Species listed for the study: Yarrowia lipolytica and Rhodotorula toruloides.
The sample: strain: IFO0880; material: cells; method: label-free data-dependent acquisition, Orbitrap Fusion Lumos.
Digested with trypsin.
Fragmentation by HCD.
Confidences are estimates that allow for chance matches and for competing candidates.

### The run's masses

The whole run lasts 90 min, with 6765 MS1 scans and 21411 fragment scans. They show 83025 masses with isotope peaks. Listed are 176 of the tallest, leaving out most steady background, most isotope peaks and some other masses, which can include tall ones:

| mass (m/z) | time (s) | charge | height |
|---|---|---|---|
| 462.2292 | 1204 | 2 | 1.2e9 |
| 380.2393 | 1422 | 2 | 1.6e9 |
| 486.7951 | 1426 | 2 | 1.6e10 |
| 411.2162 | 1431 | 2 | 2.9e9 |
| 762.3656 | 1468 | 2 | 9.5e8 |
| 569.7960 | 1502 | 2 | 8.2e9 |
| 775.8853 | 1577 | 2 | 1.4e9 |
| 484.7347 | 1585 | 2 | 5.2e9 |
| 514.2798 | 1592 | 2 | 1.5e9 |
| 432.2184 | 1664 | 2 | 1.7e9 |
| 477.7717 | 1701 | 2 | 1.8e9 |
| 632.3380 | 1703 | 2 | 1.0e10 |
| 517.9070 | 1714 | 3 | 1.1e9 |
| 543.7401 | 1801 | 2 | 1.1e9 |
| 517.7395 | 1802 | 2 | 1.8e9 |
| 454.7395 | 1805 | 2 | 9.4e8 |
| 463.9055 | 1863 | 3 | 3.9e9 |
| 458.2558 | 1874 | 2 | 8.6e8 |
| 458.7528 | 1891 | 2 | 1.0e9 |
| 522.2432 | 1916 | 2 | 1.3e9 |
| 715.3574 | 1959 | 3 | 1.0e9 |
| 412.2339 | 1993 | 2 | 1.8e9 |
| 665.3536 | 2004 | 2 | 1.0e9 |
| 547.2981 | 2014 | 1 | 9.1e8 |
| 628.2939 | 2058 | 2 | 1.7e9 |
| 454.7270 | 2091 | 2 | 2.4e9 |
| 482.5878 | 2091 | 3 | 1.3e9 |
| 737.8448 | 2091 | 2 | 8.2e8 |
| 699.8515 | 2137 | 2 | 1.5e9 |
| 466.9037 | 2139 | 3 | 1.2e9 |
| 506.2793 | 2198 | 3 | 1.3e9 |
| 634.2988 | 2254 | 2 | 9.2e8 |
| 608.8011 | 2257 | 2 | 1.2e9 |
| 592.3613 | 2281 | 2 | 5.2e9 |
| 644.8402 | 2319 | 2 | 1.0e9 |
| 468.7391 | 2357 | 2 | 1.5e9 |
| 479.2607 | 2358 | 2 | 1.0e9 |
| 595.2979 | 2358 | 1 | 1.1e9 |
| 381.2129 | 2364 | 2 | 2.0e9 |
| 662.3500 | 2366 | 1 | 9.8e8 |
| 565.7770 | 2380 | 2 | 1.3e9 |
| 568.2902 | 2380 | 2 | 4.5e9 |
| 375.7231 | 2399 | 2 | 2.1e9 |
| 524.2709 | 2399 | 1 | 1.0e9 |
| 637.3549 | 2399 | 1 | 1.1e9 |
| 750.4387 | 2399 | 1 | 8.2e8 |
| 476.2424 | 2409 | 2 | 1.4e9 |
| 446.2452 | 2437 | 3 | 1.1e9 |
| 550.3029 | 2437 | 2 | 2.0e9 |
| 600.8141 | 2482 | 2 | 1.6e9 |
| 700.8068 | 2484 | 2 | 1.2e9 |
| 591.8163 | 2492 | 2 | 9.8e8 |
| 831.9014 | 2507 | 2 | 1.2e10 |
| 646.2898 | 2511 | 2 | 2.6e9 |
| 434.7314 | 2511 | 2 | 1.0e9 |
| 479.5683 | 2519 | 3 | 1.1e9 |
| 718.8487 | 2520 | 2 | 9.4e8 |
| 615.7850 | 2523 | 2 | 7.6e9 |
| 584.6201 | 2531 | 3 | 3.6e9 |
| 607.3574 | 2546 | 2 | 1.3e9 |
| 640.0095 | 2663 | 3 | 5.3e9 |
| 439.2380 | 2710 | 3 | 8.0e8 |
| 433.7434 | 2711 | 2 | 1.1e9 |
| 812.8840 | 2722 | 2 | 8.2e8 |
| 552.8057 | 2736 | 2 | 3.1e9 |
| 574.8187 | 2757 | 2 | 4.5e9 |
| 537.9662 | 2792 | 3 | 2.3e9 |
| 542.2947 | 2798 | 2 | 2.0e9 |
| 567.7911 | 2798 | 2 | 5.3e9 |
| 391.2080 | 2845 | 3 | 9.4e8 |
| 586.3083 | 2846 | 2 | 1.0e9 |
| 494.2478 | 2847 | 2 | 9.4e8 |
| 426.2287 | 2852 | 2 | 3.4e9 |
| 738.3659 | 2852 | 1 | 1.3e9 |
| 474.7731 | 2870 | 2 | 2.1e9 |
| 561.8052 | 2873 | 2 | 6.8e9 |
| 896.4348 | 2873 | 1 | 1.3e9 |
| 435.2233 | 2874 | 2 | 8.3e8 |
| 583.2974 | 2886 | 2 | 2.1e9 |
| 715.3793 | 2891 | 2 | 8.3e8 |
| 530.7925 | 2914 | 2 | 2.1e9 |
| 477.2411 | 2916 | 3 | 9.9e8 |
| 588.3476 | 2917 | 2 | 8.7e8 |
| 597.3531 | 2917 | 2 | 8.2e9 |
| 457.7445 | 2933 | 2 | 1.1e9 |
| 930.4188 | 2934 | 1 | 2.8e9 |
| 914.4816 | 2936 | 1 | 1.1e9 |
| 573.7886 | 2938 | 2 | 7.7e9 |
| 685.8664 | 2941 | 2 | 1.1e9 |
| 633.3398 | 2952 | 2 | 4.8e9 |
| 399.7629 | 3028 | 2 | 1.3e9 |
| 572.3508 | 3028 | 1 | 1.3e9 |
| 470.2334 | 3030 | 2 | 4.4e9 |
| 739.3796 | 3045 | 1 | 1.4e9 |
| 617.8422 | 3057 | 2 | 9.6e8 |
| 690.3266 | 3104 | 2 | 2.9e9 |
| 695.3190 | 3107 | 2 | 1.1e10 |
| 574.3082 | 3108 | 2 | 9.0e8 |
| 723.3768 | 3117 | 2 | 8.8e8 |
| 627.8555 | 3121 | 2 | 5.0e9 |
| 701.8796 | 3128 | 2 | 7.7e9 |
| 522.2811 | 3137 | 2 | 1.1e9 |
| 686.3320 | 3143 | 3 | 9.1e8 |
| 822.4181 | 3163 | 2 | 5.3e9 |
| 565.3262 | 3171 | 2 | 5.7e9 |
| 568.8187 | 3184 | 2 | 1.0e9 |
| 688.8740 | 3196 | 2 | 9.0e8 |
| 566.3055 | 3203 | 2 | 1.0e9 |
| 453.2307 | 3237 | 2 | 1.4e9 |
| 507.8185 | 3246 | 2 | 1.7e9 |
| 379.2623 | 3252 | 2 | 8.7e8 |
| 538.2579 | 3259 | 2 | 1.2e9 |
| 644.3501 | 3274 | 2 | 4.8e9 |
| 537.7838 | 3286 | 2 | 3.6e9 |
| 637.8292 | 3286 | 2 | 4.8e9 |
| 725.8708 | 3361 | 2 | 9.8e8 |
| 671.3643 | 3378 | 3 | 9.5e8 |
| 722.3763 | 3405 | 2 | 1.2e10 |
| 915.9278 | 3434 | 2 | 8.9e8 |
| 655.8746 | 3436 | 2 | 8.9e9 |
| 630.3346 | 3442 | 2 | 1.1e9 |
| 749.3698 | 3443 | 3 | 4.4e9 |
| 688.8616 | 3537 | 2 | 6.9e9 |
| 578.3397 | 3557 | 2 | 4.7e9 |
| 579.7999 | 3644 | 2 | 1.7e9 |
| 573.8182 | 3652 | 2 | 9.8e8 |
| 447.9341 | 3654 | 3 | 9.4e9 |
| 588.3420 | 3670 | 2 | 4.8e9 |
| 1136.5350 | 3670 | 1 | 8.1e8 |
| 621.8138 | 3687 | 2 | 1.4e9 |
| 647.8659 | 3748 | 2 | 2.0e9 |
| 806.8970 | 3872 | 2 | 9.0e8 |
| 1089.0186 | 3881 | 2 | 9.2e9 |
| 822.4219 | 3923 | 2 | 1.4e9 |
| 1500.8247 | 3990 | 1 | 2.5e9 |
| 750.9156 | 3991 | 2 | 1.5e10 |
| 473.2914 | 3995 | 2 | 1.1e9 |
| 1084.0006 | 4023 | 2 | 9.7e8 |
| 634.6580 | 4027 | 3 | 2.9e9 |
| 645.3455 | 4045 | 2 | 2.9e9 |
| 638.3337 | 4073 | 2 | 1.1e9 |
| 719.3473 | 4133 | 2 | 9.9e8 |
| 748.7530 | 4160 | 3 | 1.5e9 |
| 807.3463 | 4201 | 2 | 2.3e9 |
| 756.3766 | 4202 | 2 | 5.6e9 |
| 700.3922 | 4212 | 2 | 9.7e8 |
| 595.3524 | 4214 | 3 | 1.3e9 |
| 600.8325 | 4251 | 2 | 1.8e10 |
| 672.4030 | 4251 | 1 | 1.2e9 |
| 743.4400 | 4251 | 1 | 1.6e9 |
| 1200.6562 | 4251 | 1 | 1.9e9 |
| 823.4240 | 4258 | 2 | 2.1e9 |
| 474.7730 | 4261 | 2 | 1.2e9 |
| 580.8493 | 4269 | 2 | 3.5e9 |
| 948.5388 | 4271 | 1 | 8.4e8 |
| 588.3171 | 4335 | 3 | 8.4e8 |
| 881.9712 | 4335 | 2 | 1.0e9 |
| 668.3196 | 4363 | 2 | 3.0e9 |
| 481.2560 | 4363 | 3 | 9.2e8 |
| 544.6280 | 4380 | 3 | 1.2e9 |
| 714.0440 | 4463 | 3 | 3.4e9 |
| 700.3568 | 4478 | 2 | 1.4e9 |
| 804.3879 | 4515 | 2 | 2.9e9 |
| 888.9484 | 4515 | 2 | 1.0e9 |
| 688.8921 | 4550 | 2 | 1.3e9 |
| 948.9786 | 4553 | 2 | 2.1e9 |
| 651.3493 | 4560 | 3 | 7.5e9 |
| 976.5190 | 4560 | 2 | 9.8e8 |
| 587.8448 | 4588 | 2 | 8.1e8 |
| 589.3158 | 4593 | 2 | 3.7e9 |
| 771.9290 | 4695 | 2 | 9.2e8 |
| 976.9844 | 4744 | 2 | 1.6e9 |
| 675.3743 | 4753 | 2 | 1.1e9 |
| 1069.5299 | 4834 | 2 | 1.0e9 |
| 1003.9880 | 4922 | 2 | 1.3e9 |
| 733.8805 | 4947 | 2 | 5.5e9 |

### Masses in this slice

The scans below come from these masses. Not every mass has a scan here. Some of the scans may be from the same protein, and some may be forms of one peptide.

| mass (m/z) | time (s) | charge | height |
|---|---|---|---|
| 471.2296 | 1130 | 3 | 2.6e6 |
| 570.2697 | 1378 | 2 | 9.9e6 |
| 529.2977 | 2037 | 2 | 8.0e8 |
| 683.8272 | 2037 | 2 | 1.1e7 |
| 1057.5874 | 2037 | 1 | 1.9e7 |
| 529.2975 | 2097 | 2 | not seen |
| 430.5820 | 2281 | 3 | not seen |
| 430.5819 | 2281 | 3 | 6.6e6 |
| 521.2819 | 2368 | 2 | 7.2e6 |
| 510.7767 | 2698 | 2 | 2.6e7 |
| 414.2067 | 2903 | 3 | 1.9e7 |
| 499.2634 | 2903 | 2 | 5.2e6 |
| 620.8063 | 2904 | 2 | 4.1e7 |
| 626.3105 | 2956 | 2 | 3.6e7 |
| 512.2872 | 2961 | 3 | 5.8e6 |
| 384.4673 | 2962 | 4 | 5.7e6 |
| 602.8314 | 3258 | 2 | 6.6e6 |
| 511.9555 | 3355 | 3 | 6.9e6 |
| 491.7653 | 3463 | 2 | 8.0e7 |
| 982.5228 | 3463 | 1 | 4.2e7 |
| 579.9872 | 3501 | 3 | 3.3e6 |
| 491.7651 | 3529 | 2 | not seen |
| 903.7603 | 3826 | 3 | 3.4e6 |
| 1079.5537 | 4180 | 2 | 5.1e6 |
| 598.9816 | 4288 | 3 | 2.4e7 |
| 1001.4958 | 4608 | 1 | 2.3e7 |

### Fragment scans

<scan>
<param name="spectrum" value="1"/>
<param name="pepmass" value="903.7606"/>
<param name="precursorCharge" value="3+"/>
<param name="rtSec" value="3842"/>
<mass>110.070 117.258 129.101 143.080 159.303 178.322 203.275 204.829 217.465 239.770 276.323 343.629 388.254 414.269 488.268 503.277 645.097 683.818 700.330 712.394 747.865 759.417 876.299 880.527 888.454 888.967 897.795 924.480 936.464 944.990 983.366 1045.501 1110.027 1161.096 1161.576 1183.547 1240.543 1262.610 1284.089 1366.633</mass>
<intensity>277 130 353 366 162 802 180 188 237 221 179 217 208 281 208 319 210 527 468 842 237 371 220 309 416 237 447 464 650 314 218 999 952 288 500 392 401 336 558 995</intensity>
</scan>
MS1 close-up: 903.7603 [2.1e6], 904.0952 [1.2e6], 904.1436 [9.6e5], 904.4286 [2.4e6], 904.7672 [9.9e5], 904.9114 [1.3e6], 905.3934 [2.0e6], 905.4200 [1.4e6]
Interpretation: AASNFESMYTLKPTDEPDPNSPLGK
Confidence: high
From: Proteophosphoglycan ppg4 (FGENESH: predicted gene_2.624, A0A0K3C7B6)
Fragment annotation:
mz,ion
129.101,y1-H2O
143.080,b2
414.269,y4
683.818,y13++
712.394,y7
747.865,y14++
924.480,y9
936.464,y17++
983.366,b9-H2O
1045.501,y19++
1110.027,y20++
1183.547,y21++
1284.089,y23++
1366.633,y13

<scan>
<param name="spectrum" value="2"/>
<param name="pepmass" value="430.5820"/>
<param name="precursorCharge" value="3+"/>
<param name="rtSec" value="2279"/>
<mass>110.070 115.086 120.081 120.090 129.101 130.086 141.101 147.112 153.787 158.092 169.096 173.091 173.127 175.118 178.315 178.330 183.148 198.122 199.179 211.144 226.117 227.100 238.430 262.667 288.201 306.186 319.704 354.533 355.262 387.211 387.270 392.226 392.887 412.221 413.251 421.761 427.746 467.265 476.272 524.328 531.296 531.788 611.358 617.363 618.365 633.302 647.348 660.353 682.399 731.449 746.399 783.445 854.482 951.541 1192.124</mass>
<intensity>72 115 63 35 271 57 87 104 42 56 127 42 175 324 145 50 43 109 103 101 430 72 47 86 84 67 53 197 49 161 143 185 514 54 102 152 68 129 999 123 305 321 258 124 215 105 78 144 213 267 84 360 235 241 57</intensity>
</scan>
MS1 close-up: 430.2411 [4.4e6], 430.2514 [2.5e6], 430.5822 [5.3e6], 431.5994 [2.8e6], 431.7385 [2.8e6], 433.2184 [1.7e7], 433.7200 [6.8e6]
Interpretation: LPQPATASHVLR
Confidence: very high
From: FGENESH: predicted gene_6.308 protein (FGENESH: predicted gene_6.308, A0A0K3CG75)
Fragment annotation:
mz,ion
110.070,imm H
141.101,internal PA-CO
158.092,y1-NH3
169.096,internal PA
173.091,internal AT
175.118,y1
183.148,a2
198.122,internal PQ-CO
211.144,b2
226.117,internal PQ
262.667,y4++
288.201,y2
306.186,y5++
387.270,y3
392.226,y7++
392.887,y11+++
427.746,y8++
467.265,y9-H2O++
476.272,y9++
524.328,y4
531.296,y10-H2O++
531.788,y10-NH3++
611.358,y5
682.399,y6
783.445,y7
854.482,y8
951.541,y9

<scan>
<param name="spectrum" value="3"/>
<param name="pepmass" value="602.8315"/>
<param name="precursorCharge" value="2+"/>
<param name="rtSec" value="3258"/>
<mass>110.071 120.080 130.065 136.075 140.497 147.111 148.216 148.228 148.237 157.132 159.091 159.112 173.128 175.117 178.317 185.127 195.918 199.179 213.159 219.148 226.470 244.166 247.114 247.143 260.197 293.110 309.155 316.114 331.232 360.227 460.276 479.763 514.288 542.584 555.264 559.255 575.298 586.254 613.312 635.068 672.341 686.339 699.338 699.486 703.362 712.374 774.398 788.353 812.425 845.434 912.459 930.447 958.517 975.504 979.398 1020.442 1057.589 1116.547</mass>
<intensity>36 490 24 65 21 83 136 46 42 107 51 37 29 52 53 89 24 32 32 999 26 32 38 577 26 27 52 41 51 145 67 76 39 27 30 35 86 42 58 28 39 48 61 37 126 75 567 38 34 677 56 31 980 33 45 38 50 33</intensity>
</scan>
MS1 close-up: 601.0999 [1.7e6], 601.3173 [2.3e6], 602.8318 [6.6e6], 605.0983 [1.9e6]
Interpretation: FVLAAQDEALK
Confidence: very high
From: 6-phosphogluconolactonase (RHTO0S_27e00298g, A0A061BJ87)
Fragment annotation:
mz,ion
120.080,imm F
147.111,y1
157.132,internal LA-CO
185.127,internal LA
213.159,internal VL
219.148,a2
247.143,b2
260.197,y2
316.114,internal DEA
331.232,y3
360.227,b3
460.276,y4
479.763,y9++
575.298,y5
686.339,y6-NH3
703.362,y6
774.398,y7
845.434,y8
958.517,y9
1057.589,y10

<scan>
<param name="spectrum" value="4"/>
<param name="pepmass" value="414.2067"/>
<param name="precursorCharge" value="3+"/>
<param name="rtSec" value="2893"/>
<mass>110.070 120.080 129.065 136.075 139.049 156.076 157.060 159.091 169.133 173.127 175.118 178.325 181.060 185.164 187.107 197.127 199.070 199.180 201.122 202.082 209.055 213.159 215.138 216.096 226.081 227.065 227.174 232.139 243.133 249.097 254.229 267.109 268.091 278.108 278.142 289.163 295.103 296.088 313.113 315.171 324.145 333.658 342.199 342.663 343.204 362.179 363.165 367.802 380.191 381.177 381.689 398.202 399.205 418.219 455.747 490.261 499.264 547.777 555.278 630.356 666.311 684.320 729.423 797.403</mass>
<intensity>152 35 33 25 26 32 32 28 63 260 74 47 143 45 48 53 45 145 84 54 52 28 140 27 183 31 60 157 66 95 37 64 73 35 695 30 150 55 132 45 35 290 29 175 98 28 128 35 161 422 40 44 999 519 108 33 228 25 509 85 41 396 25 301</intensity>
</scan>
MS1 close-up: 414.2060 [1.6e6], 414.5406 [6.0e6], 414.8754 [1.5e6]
Interpretation: ENSILEHWGR
Confidence: very high
From: FGENESH: predicted gene_9.27 protein (FGENESH: predicted gene_9.27, A0A0K3CK73)
Fragment annotation:
mz,ion
110.070,imm H
159.091,imm W
173.127,internal SI-CO
175.118,y1
199.180,internal IL-CO
201.122,internal SI
202.082,internal NS
215.138,internal LE-CO
216.096,a2
226.081,b2-H2O
227.065,b2-NH3
227.174,internal IL
232.139,y2
243.133,internal LE
249.097,internal EH-H2O
267.109,internal EH
278.142,y4++
313.113,b3-H2O
324.145,internal HW
333.658,y5-H2O++
342.663,y5++
362.179,internal LEH-H2O
380.191,internal LEH
399.205,y6++
418.219,y3
455.747,y7++
490.261,y8-H2O++
499.264,y8++
547.777,y9-NH3++
555.278,y4
666.311,y5-H2O
684.320,y5
797.403,y6

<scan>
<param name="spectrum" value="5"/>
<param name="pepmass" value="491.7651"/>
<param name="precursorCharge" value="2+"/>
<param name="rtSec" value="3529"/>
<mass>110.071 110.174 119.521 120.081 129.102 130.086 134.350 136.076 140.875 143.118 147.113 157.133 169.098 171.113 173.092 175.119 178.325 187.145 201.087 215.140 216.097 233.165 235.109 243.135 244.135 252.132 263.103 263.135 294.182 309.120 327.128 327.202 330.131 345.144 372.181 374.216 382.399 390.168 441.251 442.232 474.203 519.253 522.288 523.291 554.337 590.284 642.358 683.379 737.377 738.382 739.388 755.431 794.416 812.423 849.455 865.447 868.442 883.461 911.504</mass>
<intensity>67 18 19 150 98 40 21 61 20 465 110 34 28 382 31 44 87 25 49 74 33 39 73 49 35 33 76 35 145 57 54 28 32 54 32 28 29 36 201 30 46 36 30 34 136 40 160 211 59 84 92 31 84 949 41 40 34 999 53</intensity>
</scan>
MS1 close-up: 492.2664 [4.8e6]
Interpretation: VAEEIFFK
Confidence: very high
From: Proteophosphoglycan ppg4 (FGENESH: predicted gene_2.624, A0A0K3C7B6)
Fragment annotation:
mz,ion
120.081,imm F
129.102,y1-H2O
130.086,y1-NH3
143.118,a2
147.113,y1
171.113,b2
173.092,internal AE-CO
201.087,internal AE
215.140,internal EI-CO
243.135,internal EI
294.182,y2
330.131,internal AEE
372.181,internal EEI
441.251,y3
442.232,y7++
554.337,y4
683.379,y5
794.416,y6-H2O
812.423,y6
865.447,y7-H2O
883.461,y7

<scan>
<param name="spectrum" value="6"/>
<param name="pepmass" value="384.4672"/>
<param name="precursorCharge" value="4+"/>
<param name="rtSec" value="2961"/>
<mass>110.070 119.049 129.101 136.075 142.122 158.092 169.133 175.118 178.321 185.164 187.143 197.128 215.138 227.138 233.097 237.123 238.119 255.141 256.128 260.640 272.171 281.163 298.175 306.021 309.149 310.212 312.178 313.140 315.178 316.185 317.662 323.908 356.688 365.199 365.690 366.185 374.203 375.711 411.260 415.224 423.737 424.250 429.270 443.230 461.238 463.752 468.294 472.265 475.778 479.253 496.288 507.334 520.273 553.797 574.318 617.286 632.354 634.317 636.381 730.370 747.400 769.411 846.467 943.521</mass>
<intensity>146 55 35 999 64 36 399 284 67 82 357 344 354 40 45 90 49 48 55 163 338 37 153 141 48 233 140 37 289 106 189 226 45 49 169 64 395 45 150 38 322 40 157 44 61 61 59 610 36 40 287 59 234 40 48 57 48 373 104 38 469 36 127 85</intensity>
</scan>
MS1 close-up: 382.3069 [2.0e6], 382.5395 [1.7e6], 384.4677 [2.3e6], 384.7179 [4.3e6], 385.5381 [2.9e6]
Interpretation: ITLTYPVLNHAHR
Confidence: very high
From: 6-phosphogluconolactonase (RHTO0S_27e00298g, A0A061BJ87)
Fragment annotation:
mz,ion
110.070,imm H
136.075,imm Y
158.092,y1-NH3
175.118,y1
187.143,a2
197.128,b2-H2O
215.138,b2
260.640,y4++
298.175,internal TLT-H2O
309.149,y5-NH3++
310.212,b3-H2O
312.178,y2
315.178,y8+++
316.185,internal TLT
317.662,y5++
365.690,y6-NH3++
366.185,y3-NH3
374.203,y6++
411.260,b4-H2O
415.224,y7-NH3++
423.737,y7++
429.270,b4
461.238,internal TYPV
463.752,y8-NH3++
472.265,y8++
479.253,internal TLTY
520.273,y4
553.797,y9++
574.318,b5-H2O
617.286,y5-NH3
632.354,internal PVLNHA
634.317,y5
730.370,y6-NH3
747.400,y6
846.467,y7
943.521,y8

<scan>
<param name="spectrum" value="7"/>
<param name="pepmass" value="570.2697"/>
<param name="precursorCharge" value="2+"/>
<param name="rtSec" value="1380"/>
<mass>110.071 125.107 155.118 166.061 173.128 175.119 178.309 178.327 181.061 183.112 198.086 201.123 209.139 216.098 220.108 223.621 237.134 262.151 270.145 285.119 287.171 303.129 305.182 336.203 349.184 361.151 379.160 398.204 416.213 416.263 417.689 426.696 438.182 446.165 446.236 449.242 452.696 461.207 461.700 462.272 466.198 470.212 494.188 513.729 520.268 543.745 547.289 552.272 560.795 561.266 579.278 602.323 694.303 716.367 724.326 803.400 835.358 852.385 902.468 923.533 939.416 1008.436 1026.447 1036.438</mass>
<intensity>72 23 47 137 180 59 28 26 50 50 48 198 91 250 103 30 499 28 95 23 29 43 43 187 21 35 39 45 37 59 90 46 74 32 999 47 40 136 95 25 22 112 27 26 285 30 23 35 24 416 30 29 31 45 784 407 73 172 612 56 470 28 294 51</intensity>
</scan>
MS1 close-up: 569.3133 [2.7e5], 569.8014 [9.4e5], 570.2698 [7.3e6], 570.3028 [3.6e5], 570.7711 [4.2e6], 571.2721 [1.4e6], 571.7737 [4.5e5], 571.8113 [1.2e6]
Interpretation: LSSQYDPSSR
Confidence: very high
From: Proteophosphoglycan ppg4 (FGENESH: predicted gene_2.624, A0A0K3C7B6)
Fragment annotation:
mz,ion
173.128,a2
175.119,y1
183.112,b2-H2O
198.086,internal SQ-H2O
201.123,b2
216.098,internal SQ
262.151,y2
270.145,b3-H2O
285.119,internal SSQ-H2O
303.129,internal SSQ
349.184,y3
361.151,internal SQY-H2O
379.160,internal SQY
398.204,b4-H2O
416.213,b4
417.689,y7-H2O++
426.696,y7++
446.236,y4
461.207,y8-H2O++
461.700,y8-NH3++
470.212,y8++
494.188,internal SQYD
513.729,y9++
561.266,y5
579.278,b5
694.303,b6
724.326,y6
835.358,y7-NH3
852.385,y7
939.416,y8
1008.436,y9-H2O
1026.447,y9

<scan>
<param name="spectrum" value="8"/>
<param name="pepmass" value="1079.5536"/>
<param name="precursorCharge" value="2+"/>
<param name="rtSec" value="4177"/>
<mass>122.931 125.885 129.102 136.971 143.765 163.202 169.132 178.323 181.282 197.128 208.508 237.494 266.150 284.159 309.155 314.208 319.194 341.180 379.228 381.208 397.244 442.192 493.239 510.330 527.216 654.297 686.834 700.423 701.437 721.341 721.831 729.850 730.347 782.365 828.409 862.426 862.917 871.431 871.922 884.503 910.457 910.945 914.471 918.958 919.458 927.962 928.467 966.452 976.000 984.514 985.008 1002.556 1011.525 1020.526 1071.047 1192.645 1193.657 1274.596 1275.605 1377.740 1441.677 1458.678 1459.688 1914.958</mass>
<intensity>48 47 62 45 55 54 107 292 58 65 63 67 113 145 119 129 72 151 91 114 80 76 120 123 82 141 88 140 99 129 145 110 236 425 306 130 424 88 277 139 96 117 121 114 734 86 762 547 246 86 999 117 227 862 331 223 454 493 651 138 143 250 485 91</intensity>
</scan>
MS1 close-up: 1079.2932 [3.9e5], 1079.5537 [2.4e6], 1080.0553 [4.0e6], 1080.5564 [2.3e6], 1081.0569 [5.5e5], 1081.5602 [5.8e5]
Interpretation: KPDPSEQPSPPNPSPVSLLAT
Confidence: high
From: Proteophosphoglycan ppg4 (FGENESH: predicted gene_2.624, A0A0K3C7B6)
Fragment annotation:
mz,ion
266.150,internal SPV-H2O
284.159,internal SPV
309.155,internal PPN
314.208,internal SLL
341.180,b3
397.244,internal PVSL
442.192,internal PSEQ
493.239,internal PSPPN
510.330,internal PVSLL
654.297,b6
700.423,y7
721.341,b14-NH3++
729.850,b14++
782.365,b7
862.426,b17-H2O++
862.917,b17-NH3++
871.431,b17++
884.503,y9
918.958,b18-H2O++
919.458,b18-NH3++
927.962,b18++
966.452,b9
976.000,b19-NH3++
984.514,b19++
1011.525,b20-NH3++
1071.047,prec-NH3++
1192.645,y12
1274.596,b12
1275.605,b12 M+1
1441.677,b14-NH3
1458.678,b14
1914.958,y19-H2O

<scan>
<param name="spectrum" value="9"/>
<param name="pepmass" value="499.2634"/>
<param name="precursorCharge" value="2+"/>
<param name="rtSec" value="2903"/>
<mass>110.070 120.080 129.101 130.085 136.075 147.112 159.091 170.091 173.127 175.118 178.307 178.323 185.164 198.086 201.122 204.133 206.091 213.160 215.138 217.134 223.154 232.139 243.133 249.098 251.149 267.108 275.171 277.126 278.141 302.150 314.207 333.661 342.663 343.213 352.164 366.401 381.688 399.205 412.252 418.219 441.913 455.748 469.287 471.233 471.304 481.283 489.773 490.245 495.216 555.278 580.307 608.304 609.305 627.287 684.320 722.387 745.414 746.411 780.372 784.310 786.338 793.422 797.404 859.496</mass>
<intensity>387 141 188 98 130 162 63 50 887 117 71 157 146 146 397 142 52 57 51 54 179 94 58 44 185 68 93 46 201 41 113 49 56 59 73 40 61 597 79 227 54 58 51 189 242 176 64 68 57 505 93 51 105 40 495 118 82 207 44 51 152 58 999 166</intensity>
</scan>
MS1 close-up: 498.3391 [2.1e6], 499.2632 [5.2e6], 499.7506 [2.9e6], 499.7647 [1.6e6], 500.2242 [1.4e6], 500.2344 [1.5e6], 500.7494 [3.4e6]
Against scan 4, this peptide measures about 243.09 Da lighter. The two peak together, so the shorter may have broken off the longer in the ion source. Recurring here: scan 4's y3, y4, y4++, y5, y5++, y6, y6++ and y7++.
Interpretation: SILEHWGR
Confidence: very high
From: FGENESH: predicted gene_9.27 protein (FGENESH: predicted gene_9.27, A0A0K3CK73)
Fragment annotation:
mz,ion
110.070,imm H
159.091,imm W
173.127,a2
175.118,y1
201.122,b2
215.138,internal LE-CO
232.139,y2
243.133,internal LE
249.098,internal EH-H2O
267.108,internal EH
278.141,y4++
314.207,b3
333.661,y5-H2O++
342.663,y5++
399.205,y6++
418.219,y3
455.748,y7++
555.278,y4
580.307,b5
684.320,y5
780.372,y6-NH3
797.404,y6

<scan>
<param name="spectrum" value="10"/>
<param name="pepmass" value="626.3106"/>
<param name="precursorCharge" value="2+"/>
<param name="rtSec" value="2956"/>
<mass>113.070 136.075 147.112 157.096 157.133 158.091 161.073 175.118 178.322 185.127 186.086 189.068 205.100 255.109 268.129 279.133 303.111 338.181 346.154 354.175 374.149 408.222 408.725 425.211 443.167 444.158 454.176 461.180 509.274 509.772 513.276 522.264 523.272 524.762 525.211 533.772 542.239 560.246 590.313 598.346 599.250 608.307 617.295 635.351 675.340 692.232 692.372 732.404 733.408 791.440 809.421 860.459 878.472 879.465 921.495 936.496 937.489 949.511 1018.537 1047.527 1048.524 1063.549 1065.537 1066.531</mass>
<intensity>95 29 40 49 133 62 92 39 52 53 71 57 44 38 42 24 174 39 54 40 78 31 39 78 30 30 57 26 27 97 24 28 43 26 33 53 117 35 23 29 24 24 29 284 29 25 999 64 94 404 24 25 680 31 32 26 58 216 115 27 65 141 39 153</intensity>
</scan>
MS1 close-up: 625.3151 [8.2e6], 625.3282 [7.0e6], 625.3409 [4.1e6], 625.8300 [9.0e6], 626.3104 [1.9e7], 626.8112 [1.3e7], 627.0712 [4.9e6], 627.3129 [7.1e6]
Interpretation: GMNASVGPLSYR
Confidence: very high
From: Proteophosphoglycan ppg4 (FGENESH: predicted gene_2.624, A0A0K3C7B6)
Fragment annotation:
mz,ion
136.075,imm Y
157.096,internal VG
158.091,y1-NH3
161.073,a2
175.118,y1
186.086,internal NA
189.068,b2
303.111,b3
338.181,y2
346.154,a4
374.149,b4
425.211,y3
443.167,b5-H2O
444.158,b5-NH3
461.180,b5
523.272,y10-H2O++
542.239,b6-H2O
560.246,b6
635.351,y5
675.340,y6-NH3
692.372,y6
791.440,y7
860.459,y8-H2O
878.472,y8
949.511,y9
1063.549,y10

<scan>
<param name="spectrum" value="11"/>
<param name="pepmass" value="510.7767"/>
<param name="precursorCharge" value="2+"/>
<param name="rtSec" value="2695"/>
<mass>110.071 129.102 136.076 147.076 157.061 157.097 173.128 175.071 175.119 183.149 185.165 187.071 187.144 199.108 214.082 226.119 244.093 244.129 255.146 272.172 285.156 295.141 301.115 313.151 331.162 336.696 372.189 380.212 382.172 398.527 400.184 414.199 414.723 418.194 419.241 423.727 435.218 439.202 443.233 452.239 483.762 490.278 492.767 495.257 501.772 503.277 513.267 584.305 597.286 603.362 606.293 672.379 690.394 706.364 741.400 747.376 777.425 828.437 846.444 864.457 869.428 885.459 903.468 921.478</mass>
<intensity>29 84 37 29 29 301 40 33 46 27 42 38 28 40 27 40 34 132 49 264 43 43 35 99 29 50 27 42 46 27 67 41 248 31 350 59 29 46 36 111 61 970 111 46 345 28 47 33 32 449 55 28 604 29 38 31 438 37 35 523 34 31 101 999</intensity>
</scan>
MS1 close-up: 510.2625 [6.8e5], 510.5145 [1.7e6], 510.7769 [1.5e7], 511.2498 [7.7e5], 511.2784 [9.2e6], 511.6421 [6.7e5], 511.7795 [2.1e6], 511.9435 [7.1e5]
Interpretation: VGSSSIAFPR
Confidence: very high
From: 6-phosphogluconolactonase (RHTO0S_27e00298g, A0A061BJ87)
Fragment annotation:
mz,ion
129.102,a2
147.076,internal SS-CO
157.061,internal SS-H2O
157.097,b2
175.071,internal SS
175.119,y1
226.119,b3-H2O
244.129,b3
255.146,y2-NH3
272.172,y2
313.151,b4-H2O
331.162,b4
336.696,y6-H2O++
380.212,y7-H2O++
400.184,b5-H2O
418.194,b5
419.241,y3
423.727,y8-H2O++
452.239,y9-H2O++
490.278,y4
501.772,prec-H2O++
513.267,b6-H2O
584.305,b7-H2O
603.362,y5
672.379,y6-H2O
690.394,y6
777.425,y7
846.444,b9
864.457,y8
903.468,y9-H2O
921.478,y9

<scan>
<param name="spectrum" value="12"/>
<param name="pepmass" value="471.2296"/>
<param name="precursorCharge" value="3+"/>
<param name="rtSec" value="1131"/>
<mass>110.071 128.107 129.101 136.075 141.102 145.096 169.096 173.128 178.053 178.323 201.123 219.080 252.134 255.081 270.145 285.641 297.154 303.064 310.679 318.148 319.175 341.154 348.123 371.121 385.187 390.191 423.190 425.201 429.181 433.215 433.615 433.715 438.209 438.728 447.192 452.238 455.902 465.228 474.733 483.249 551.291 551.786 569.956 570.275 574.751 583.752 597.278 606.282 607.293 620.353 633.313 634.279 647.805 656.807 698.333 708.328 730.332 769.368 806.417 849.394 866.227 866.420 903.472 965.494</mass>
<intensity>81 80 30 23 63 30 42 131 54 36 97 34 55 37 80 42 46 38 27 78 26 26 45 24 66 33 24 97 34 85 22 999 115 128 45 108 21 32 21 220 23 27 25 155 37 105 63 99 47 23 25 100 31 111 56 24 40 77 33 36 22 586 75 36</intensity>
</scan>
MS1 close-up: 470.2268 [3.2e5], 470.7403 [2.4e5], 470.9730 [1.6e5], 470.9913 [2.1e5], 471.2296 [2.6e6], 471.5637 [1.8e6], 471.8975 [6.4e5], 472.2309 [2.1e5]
Interpretation: no peptide assigned

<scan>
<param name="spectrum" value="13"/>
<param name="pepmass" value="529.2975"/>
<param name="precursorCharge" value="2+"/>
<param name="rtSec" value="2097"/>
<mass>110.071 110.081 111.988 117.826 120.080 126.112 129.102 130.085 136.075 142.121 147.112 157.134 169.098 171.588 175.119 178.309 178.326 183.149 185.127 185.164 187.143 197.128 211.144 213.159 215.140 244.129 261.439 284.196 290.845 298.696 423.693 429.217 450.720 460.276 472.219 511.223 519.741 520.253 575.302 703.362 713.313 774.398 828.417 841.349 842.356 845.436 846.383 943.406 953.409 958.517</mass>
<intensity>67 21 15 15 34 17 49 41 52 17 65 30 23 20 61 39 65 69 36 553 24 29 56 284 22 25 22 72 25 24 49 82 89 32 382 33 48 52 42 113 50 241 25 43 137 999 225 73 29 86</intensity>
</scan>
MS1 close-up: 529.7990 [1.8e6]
Relative to scan 3, this peptide measures about 147.07 Da lighter. Shared peaks include scan 3's y1, y4, y5, y6, y7, y8 and y9. Moved by the same mass: scan 3's b3 to 213.159 (b2 here).
Interpretation: VLAAQDEALK
Confidence: very high
From: 6-phosphogluconolactonase (RHTO0S_27e00298g, A0A061BJ87)
Fragment annotation:
mz,ion
129.102,y1-H2O
130.085,y1-NH3
147.112,y1
157.134,internal LA-CO
185.127,internal LA
185.164,a2
213.159,b2
284.196,b3
460.276,y4
575.302,y5
703.362,y6
774.398,y7
828.417,y8-NH3
845.436,y8
958.517,y9

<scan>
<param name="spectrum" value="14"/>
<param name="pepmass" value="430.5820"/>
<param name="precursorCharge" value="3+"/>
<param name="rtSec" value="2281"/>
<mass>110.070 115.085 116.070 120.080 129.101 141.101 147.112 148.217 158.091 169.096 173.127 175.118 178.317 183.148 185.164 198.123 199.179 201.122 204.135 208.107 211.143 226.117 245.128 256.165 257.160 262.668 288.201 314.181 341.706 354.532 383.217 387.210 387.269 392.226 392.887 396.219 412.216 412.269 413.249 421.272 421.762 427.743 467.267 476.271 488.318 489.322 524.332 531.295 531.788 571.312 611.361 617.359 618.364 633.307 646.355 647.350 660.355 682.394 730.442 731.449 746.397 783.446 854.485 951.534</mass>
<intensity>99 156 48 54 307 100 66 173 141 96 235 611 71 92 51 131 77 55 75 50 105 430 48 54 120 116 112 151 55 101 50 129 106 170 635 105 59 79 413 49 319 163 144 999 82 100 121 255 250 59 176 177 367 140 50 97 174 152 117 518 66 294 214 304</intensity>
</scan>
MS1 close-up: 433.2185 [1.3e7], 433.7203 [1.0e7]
The same precursor as scan 2 and at about the same time. The peaks in common include that scan's y6, y7, y7++, y8, y8++, y9, y9++ and y11+++.
Interpretation: LPQPATASHVLR
Confidence: very high
From: FGENESH: predicted gene_6.308 protein (FGENESH: predicted gene_6.308, A0A0K3CG75)
Fragment annotation:
mz,ion
110.070,imm H
141.101,internal PA-CO
158.091,y1-NH3
169.096,internal PA
175.118,y1
183.148,a2
198.123,internal PQ-CO
211.143,b2
226.117,internal PQ
262.668,y4++
288.201,y2
341.706,y6++
383.217,y7-H2O++
387.269,y3
392.226,y7++
392.887,y11+++
427.743,y8++
467.267,y9-H2O++
476.271,y9++
524.332,y4
531.295,y10-H2O++
531.788,y10-NH3++
611.361,y5
682.394,y6
783.446,y7
854.485,y8
951.534,y9

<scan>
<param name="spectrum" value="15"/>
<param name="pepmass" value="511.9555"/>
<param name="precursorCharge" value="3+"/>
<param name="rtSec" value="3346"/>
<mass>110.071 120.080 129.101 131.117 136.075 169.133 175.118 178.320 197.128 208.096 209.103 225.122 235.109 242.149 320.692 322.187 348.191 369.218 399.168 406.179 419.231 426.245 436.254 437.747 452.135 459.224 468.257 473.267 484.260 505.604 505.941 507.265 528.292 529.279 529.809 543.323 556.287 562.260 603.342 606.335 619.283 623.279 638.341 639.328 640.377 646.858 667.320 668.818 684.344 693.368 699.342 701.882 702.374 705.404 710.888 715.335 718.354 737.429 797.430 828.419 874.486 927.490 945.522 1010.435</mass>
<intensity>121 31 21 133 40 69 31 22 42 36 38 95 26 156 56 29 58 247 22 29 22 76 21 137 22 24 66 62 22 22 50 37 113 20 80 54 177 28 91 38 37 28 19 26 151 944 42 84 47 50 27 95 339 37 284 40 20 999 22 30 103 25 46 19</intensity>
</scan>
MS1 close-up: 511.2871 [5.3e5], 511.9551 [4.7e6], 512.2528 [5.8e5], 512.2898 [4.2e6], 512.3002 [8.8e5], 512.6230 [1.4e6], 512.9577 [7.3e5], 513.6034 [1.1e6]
Interpretation: IQSFLAHPPPALSR
Confidence: very high
From: Probable RNA polymerase II nuclear localization protein SLC7A6OS (FGENESH: predicted gene_14.188, A0A0K3CQ35)
Fragment annotation:
mz,ion
110.071,imm H
120.080,imm F
175.118,y1
209.103,internal AH
225.122,b2-NH3
235.109,internal SF
242.149,b2
320.692,y6++
322.187,internal LAH
348.191,internal SFL
369.218,y7++
419.231,internal SFLA
437.747,y8++
459.224,b4-NH3
473.267,y9++
529.809,y10++
543.323,y5
603.342,y11++
638.341,y12-NH3++
640.377,y6
646.858,y12++
701.882,y13-H2O++
702.374,y13-NH3++
710.888,y13++
737.429,y7
797.430,b7
874.486,y8
945.522,y9

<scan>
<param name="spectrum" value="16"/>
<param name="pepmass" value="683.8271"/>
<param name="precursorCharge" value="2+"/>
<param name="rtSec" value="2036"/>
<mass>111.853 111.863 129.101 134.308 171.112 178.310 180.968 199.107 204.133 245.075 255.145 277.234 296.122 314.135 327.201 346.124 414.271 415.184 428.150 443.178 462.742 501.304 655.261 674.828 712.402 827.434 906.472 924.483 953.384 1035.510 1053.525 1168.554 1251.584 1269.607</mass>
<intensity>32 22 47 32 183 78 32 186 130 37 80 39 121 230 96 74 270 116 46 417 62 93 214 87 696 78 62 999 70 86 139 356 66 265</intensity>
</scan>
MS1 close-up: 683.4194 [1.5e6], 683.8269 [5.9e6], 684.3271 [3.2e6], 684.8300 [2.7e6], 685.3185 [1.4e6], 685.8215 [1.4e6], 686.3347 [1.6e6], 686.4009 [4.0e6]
Compared with scan 1, this peptide measures about 1342.62 Da lighter. Recurring here: that scan's y4, y7 and y9.
Interpretation: PTDEPDPNSPLGK
Confidence: very high
From: Proteophosphoglycan ppg4 (FGENESH: predicted gene_2.624, A0A0K3C7B6)
Fragment annotation:
mz,ion
129.101,y1-H2O
171.112,a2
199.107,b2
204.133,y2
296.122,b3-H2O
314.135,b3
346.124,internal TDE
414.271,y4
415.184,a4
443.178,b4
462.742,y9++
501.304,y5
655.261,b6
674.828,prec-H2O++
712.402,y7
827.434,y8
906.472,y9-H2O
924.483,y9
953.384,b9
1035.510,y10-H2O
1053.525,y10
1168.554,y11
1251.584,y12-H2O
1269.607,y12

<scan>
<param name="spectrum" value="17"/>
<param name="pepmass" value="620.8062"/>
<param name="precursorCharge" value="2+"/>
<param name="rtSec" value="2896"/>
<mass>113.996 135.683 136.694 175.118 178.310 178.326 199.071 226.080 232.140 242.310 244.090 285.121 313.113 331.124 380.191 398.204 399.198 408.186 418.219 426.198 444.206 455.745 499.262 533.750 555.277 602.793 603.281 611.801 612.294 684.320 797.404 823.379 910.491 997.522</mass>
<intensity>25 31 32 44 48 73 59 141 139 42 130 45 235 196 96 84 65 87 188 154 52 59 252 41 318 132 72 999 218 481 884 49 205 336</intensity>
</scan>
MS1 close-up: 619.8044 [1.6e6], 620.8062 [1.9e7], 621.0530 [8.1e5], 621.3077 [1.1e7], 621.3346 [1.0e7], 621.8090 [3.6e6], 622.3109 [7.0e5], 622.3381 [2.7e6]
Same neutral mass as scan 4, at another charge and at about the same time. The peaks in common include that scan's y1, y2, y3, y4, y5, y6, y7++ and y8++.
Interpretation: ENSILEHWGR
Confidence: very high
From: FGENESH: predicted gene_9.27 protein (FGENESH: predicted gene_9.27, A0A0K3CK73)
Fragment annotation:
mz,ion
175.118,y1
226.080,b2-H2O
232.140,y2
244.090,b2
313.113,b3-H2O
331.124,b3
380.191,internal LEH
418.219,y3
426.198,b4-H2O
444.206,b4
455.745,y7++
499.262,y8++
533.750,b9++
555.277,y4
611.801,prec-H2O++
612.294,prec-NH3++
684.320,y5
797.404,y6
910.491,y7
997.522,y8

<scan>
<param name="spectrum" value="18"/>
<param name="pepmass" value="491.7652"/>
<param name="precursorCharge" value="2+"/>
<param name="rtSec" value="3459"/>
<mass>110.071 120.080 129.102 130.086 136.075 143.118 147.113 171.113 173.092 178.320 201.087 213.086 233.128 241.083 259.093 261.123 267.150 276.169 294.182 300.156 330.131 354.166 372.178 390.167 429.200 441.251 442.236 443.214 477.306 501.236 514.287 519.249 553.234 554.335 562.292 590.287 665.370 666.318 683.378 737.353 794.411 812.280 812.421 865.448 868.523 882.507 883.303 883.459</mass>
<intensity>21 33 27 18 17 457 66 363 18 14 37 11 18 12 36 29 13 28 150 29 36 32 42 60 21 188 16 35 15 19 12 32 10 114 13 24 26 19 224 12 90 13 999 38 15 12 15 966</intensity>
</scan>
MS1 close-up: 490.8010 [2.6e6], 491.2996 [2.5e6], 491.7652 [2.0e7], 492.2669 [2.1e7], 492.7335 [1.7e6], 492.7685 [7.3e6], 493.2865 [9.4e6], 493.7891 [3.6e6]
Same precursor as scan 5. Recurring here: that scan's y1, y2, y3, y4, y5, y6, y7 and y7++.
Interpretation: VAEEIFFK
Confidence: very high
From: Proteophosphoglycan ppg4 (FGENESH: predicted gene_2.624, A0A0K3C7B6)
Fragment annotation:
mz,ion
120.080,imm F
129.102,y1-H2O
130.086,y1-NH3
143.118,a2
147.113,y1
171.113,b2
173.092,internal AE-CO
201.087,internal AE
241.083,internal EE-H2O
259.093,internal EE
276.169,y2-H2O
294.182,y2
300.156,b3
330.131,internal AEE
354.166,internal EEI-H2O
372.178,internal EEI
429.200,b4
441.251,y3
442.236,y7++
443.214,internal AEEI
519.249,internal EEIF
554.335,y4
665.370,y5-H2O
683.378,y5
794.411,y6-H2O
812.421,y6
865.448,y7-H2O
883.459,y7

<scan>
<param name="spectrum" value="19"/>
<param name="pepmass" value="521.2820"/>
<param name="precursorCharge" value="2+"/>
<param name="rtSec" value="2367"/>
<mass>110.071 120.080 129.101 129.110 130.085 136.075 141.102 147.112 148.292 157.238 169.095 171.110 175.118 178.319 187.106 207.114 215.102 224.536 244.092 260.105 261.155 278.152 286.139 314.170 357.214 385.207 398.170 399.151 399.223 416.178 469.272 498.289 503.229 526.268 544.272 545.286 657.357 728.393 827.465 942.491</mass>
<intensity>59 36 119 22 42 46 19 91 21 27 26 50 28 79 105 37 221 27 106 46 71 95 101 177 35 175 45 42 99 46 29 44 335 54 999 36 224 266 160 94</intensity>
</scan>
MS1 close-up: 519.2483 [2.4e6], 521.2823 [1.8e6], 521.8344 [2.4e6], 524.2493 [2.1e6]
Interpretation: VDVAISAGVNP
Confidence: very high
From: RHTO0S27e00562g1_1 (RHTO0S_27e00562g, A0A061BNC0)
Fragment annotation:
mz,ion
187.106,a2
215.102,b2
286.139,internal DVA
314.170,b3
357.214,a4
385.207,b4
399.223,internal DVAI
498.289,b5
526.268,y6-H2O
544.272,y6
657.357,y7
728.393,y8
827.465,y9
942.491,y10

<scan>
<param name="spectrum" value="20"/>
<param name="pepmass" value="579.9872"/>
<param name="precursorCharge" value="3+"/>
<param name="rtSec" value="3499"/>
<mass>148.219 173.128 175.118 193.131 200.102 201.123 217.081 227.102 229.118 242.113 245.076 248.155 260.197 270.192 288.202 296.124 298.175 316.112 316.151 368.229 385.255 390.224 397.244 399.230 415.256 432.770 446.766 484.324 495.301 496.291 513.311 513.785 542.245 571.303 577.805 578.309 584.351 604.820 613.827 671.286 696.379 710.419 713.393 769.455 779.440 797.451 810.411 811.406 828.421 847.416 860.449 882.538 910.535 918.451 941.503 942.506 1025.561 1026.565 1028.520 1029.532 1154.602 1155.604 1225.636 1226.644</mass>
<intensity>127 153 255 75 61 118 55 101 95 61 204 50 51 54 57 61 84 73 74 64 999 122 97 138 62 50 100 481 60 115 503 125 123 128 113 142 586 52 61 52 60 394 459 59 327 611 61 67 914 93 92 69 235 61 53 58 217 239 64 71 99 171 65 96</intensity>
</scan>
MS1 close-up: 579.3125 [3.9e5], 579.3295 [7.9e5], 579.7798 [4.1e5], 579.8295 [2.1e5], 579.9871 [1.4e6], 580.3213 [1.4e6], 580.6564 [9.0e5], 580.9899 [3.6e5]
Interpretation: IRLTPESLDEAQPLR
Confidence: very high
From: FGENESH: predicted gene_6.308 protein (FGENESH: predicted gene_6.308, A0A0K3CG75)
Fragment annotation:
mz,ion
173.128,internal SL-CO
175.118,y1
193.131,y3++
200.102,internal AQ
201.123,internal SL
217.081,internal ES
227.102,internal PE
229.118,internal LD
245.076,internal DE
270.192,b2
288.202,y2
316.112,internal DEA
316.151,internal SLD
368.229,y3-NH3
385.255,y3
390.224,b7-H2O++
399.230,b7++
446.766,b8-H2O++
484.324,b4
495.301,y4-H2O
496.291,y4-NH3
513.311,y4
542.245,internal PESLD
577.805,b10++
578.309,b10++ M+1
584.351,y5
671.286,internal PESLDE
710.419,b6
713.393,y6
769.455,a7
779.440,b7-H2O
797.451,b7
810.411,y7-H2O
828.421,y7
882.538,a8
910.535,b8
941.503,y8
942.506,y8 M+1
1025.561,b9
1026.565,b9 M+1
1154.602,b10
1225.636,b11
1226.644,b11 M+1

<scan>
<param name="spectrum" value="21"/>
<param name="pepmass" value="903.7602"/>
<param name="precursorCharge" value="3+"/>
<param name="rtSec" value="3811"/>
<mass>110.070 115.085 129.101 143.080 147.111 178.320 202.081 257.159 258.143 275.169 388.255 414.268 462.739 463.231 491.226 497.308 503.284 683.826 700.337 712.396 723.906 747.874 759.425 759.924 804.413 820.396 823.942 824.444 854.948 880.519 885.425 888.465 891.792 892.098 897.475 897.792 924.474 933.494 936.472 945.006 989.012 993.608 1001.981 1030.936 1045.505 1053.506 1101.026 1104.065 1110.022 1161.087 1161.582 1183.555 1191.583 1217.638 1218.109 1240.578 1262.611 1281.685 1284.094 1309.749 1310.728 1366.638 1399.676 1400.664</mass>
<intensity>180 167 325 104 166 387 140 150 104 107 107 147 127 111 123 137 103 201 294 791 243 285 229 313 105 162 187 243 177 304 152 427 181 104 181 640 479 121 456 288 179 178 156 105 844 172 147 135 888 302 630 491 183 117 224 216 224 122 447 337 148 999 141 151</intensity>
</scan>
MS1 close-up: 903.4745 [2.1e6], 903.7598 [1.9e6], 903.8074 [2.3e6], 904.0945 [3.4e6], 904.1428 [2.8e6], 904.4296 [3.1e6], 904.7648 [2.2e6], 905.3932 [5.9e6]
Same precursor as scan 1. The peaks in common include that scan's y13, y13++, y14++, y17++, y19++, y20++, y21++ and y23++.
Interpretation: AASNFESMYTLKPTDEPDPNSPLGK
Confidence: very high
From: Proteophosphoglycan ppg4 (FGENESH: predicted gene_2.624, A0A0K3C7B6)
Fragment annotation:
mz,ion
115.085,a2
129.101,y1-H2O
143.080,b2
147.111,y1
202.081,internal SN
414.268,y4
462.739,y9++
463.231,a5
491.226,b5
683.826,y13++
712.396,y7
747.874,y14++
804.413,y15++
854.948,y16++
924.474,y9
936.472,y17++
1001.981,y18++
1045.505,y19++
1053.506,y10
1101.026,y20-H2O++
1110.022,y20++
1183.555,y21++
1240.578,y22++
1284.094,y23++
1366.638,y13

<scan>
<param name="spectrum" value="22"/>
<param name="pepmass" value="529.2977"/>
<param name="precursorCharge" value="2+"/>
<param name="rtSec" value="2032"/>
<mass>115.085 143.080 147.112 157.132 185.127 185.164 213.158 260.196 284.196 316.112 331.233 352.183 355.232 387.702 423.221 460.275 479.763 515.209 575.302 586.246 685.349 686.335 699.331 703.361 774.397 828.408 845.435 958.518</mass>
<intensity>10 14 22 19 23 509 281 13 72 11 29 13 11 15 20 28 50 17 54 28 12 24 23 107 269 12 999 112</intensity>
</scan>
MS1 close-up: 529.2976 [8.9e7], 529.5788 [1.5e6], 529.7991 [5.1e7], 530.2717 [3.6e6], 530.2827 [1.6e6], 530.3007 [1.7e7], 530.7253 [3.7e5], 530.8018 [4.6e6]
Same precursor as scan 13. Recurring here: that scan's b3, y1, y4, y5, y6, y7, y8 and y9.
Interpretation: VLAAQDEALK
Confidence: very high
From: 6-phosphogluconolactonase (RHTO0S_27e00298g, A0A061BJ87)
Fragment annotation:
mz,ion
115.085,internal AA-CO
143.080,internal AA
147.112,y1
157.132,internal LA-CO
185.127,internal LA
185.164,a2
213.158,b2
260.196,y2
284.196,b3
316.112,internal DEA
331.233,y3
352.183,y6++
355.232,b4
387.702,y7++
423.221,y8++
460.275,y4
479.763,y9++
575.302,y5
685.349,y6-H2O
686.335,y6-NH3
703.361,y6
774.397,y7
828.408,y8-NH3
845.435,y8
958.518,y9

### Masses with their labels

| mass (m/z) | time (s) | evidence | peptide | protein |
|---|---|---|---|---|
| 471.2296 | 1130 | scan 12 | not assigned | - |
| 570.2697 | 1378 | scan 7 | LSSQYDPSSR | Proteophosphoglycan ppg4 (A0A0K3C7B6) |
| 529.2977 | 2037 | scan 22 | VLAAQDEALK | 6-phosphogluconolactonase (A0A061BJ87) |
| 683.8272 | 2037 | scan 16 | PTDEPDPNSPLGK | Proteophosphoglycan ppg4 (A0A0K3C7B6) |
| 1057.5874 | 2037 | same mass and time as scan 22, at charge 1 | VLAAQDEALK | 6-phosphogluconolactonase (A0A061BJ87) |
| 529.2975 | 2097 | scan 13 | VLAAQDEALK | 6-phosphogluconolactonase (A0A061BJ87) |
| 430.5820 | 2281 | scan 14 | LPQPATASHVLR | FGENESH: predicted gene_6.308 protein (A0A0K3CG75) |
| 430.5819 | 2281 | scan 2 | LPQPATASHVLR | FGENESH: predicted gene_6.308 protein (A0A0K3CG75) |
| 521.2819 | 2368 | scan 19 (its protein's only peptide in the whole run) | VDVAISAGVNP | RHTO0S27e00562g1_1 (A0A061BNC0) (rests on one peptide) |
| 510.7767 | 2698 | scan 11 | VGSSSIAFPR | 6-phosphogluconolactonase (A0A061BJ87) |
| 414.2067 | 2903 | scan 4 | ENSILEHWGR | FGENESH: predicted gene_9.27 protein (A0A0K3CK73) |
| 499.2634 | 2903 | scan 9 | SILEHWGR | FGENESH: predicted gene_9.27 protein (A0A0K3CK73) |
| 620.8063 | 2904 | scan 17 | ENSILEHWGR | FGENESH: predicted gene_9.27 protein (A0A0K3CK73) |
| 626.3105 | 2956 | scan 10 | GMNASVGPLSYR | Proteophosphoglycan ppg4 (A0A0K3C7B6) |
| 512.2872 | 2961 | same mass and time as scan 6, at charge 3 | ITLTYPVLNHAHR | 6-phosphogluconolactonase (A0A061BJ87) |
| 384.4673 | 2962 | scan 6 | ITLTYPVLNHAHR | 6-phosphogluconolactonase (A0A061BJ87) |
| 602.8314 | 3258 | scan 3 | FVLAAQDEALK | 6-phosphogluconolactonase (A0A061BJ87) |
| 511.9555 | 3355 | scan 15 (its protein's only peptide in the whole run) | IQSFLAHPPPALSR | Probable RNA polymerase II nuclear localization protein SLC7A6OS (A0A0K3CQ35) (rests on one peptide) |
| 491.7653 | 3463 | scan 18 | VAEEIFFK | Proteophosphoglycan ppg4 (A0A0K3C7B6) |
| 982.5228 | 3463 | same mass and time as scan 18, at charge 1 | VAEEIFFK | Proteophosphoglycan ppg4 (A0A0K3C7B6) |
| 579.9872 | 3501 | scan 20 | IRLTPESLDEAQPLR | FGENESH: predicted gene_6.308 protein (A0A0K3CG75) |
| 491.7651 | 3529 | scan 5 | VAEEIFFK | Proteophosphoglycan ppg4 (A0A0K3C7B6) |
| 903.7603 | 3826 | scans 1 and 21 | AASNFESMYTLKPTDEPDPNSPLGK | Proteophosphoglycan ppg4 (A0A0K3C7B6) |
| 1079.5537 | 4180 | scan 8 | KPDPSEQPSPPNPSPVSLLAT | Proteophosphoglycan ppg4 (A0A0K3C7B6) |
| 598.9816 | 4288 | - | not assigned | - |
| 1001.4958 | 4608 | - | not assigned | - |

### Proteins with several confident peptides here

- Scans 1, 5, 7, 8, 10, 16, 18 and 21: 6 peptides of Proteophosphoglycan ppg4 (FGENESH: predicted gene_2.624, A0A0K3C7B6). These scans cover residues 136-156, 166-175, 631-655, 785-792 and 817-828 of its 955 residues.
- Scans 2, 14 and 20: 2 peptides of FGENESH: predicted gene_6.308 protein (FGENESH: predicted gene_6.308, A0A0K3CG75). These scans cover residues 542-556 and 626-637 of its 645 residues.
- Scans 3, 6, 11, 13 and 22: 4 peptides of 6-phosphogluconolactonase (RHTO0S_27e00298g, A0A061BJ87). These scans cover residues 33-43, 140-149 and 194-206 of its 269 residues.
- Scans 4, 9 and 17: 2 peptides of FGENESH: predicted gene_9.27 protein (FGENESH: predicted gene_9.27, A0A0K3CK73). These scans cover residues 697-706 of its 789 residues.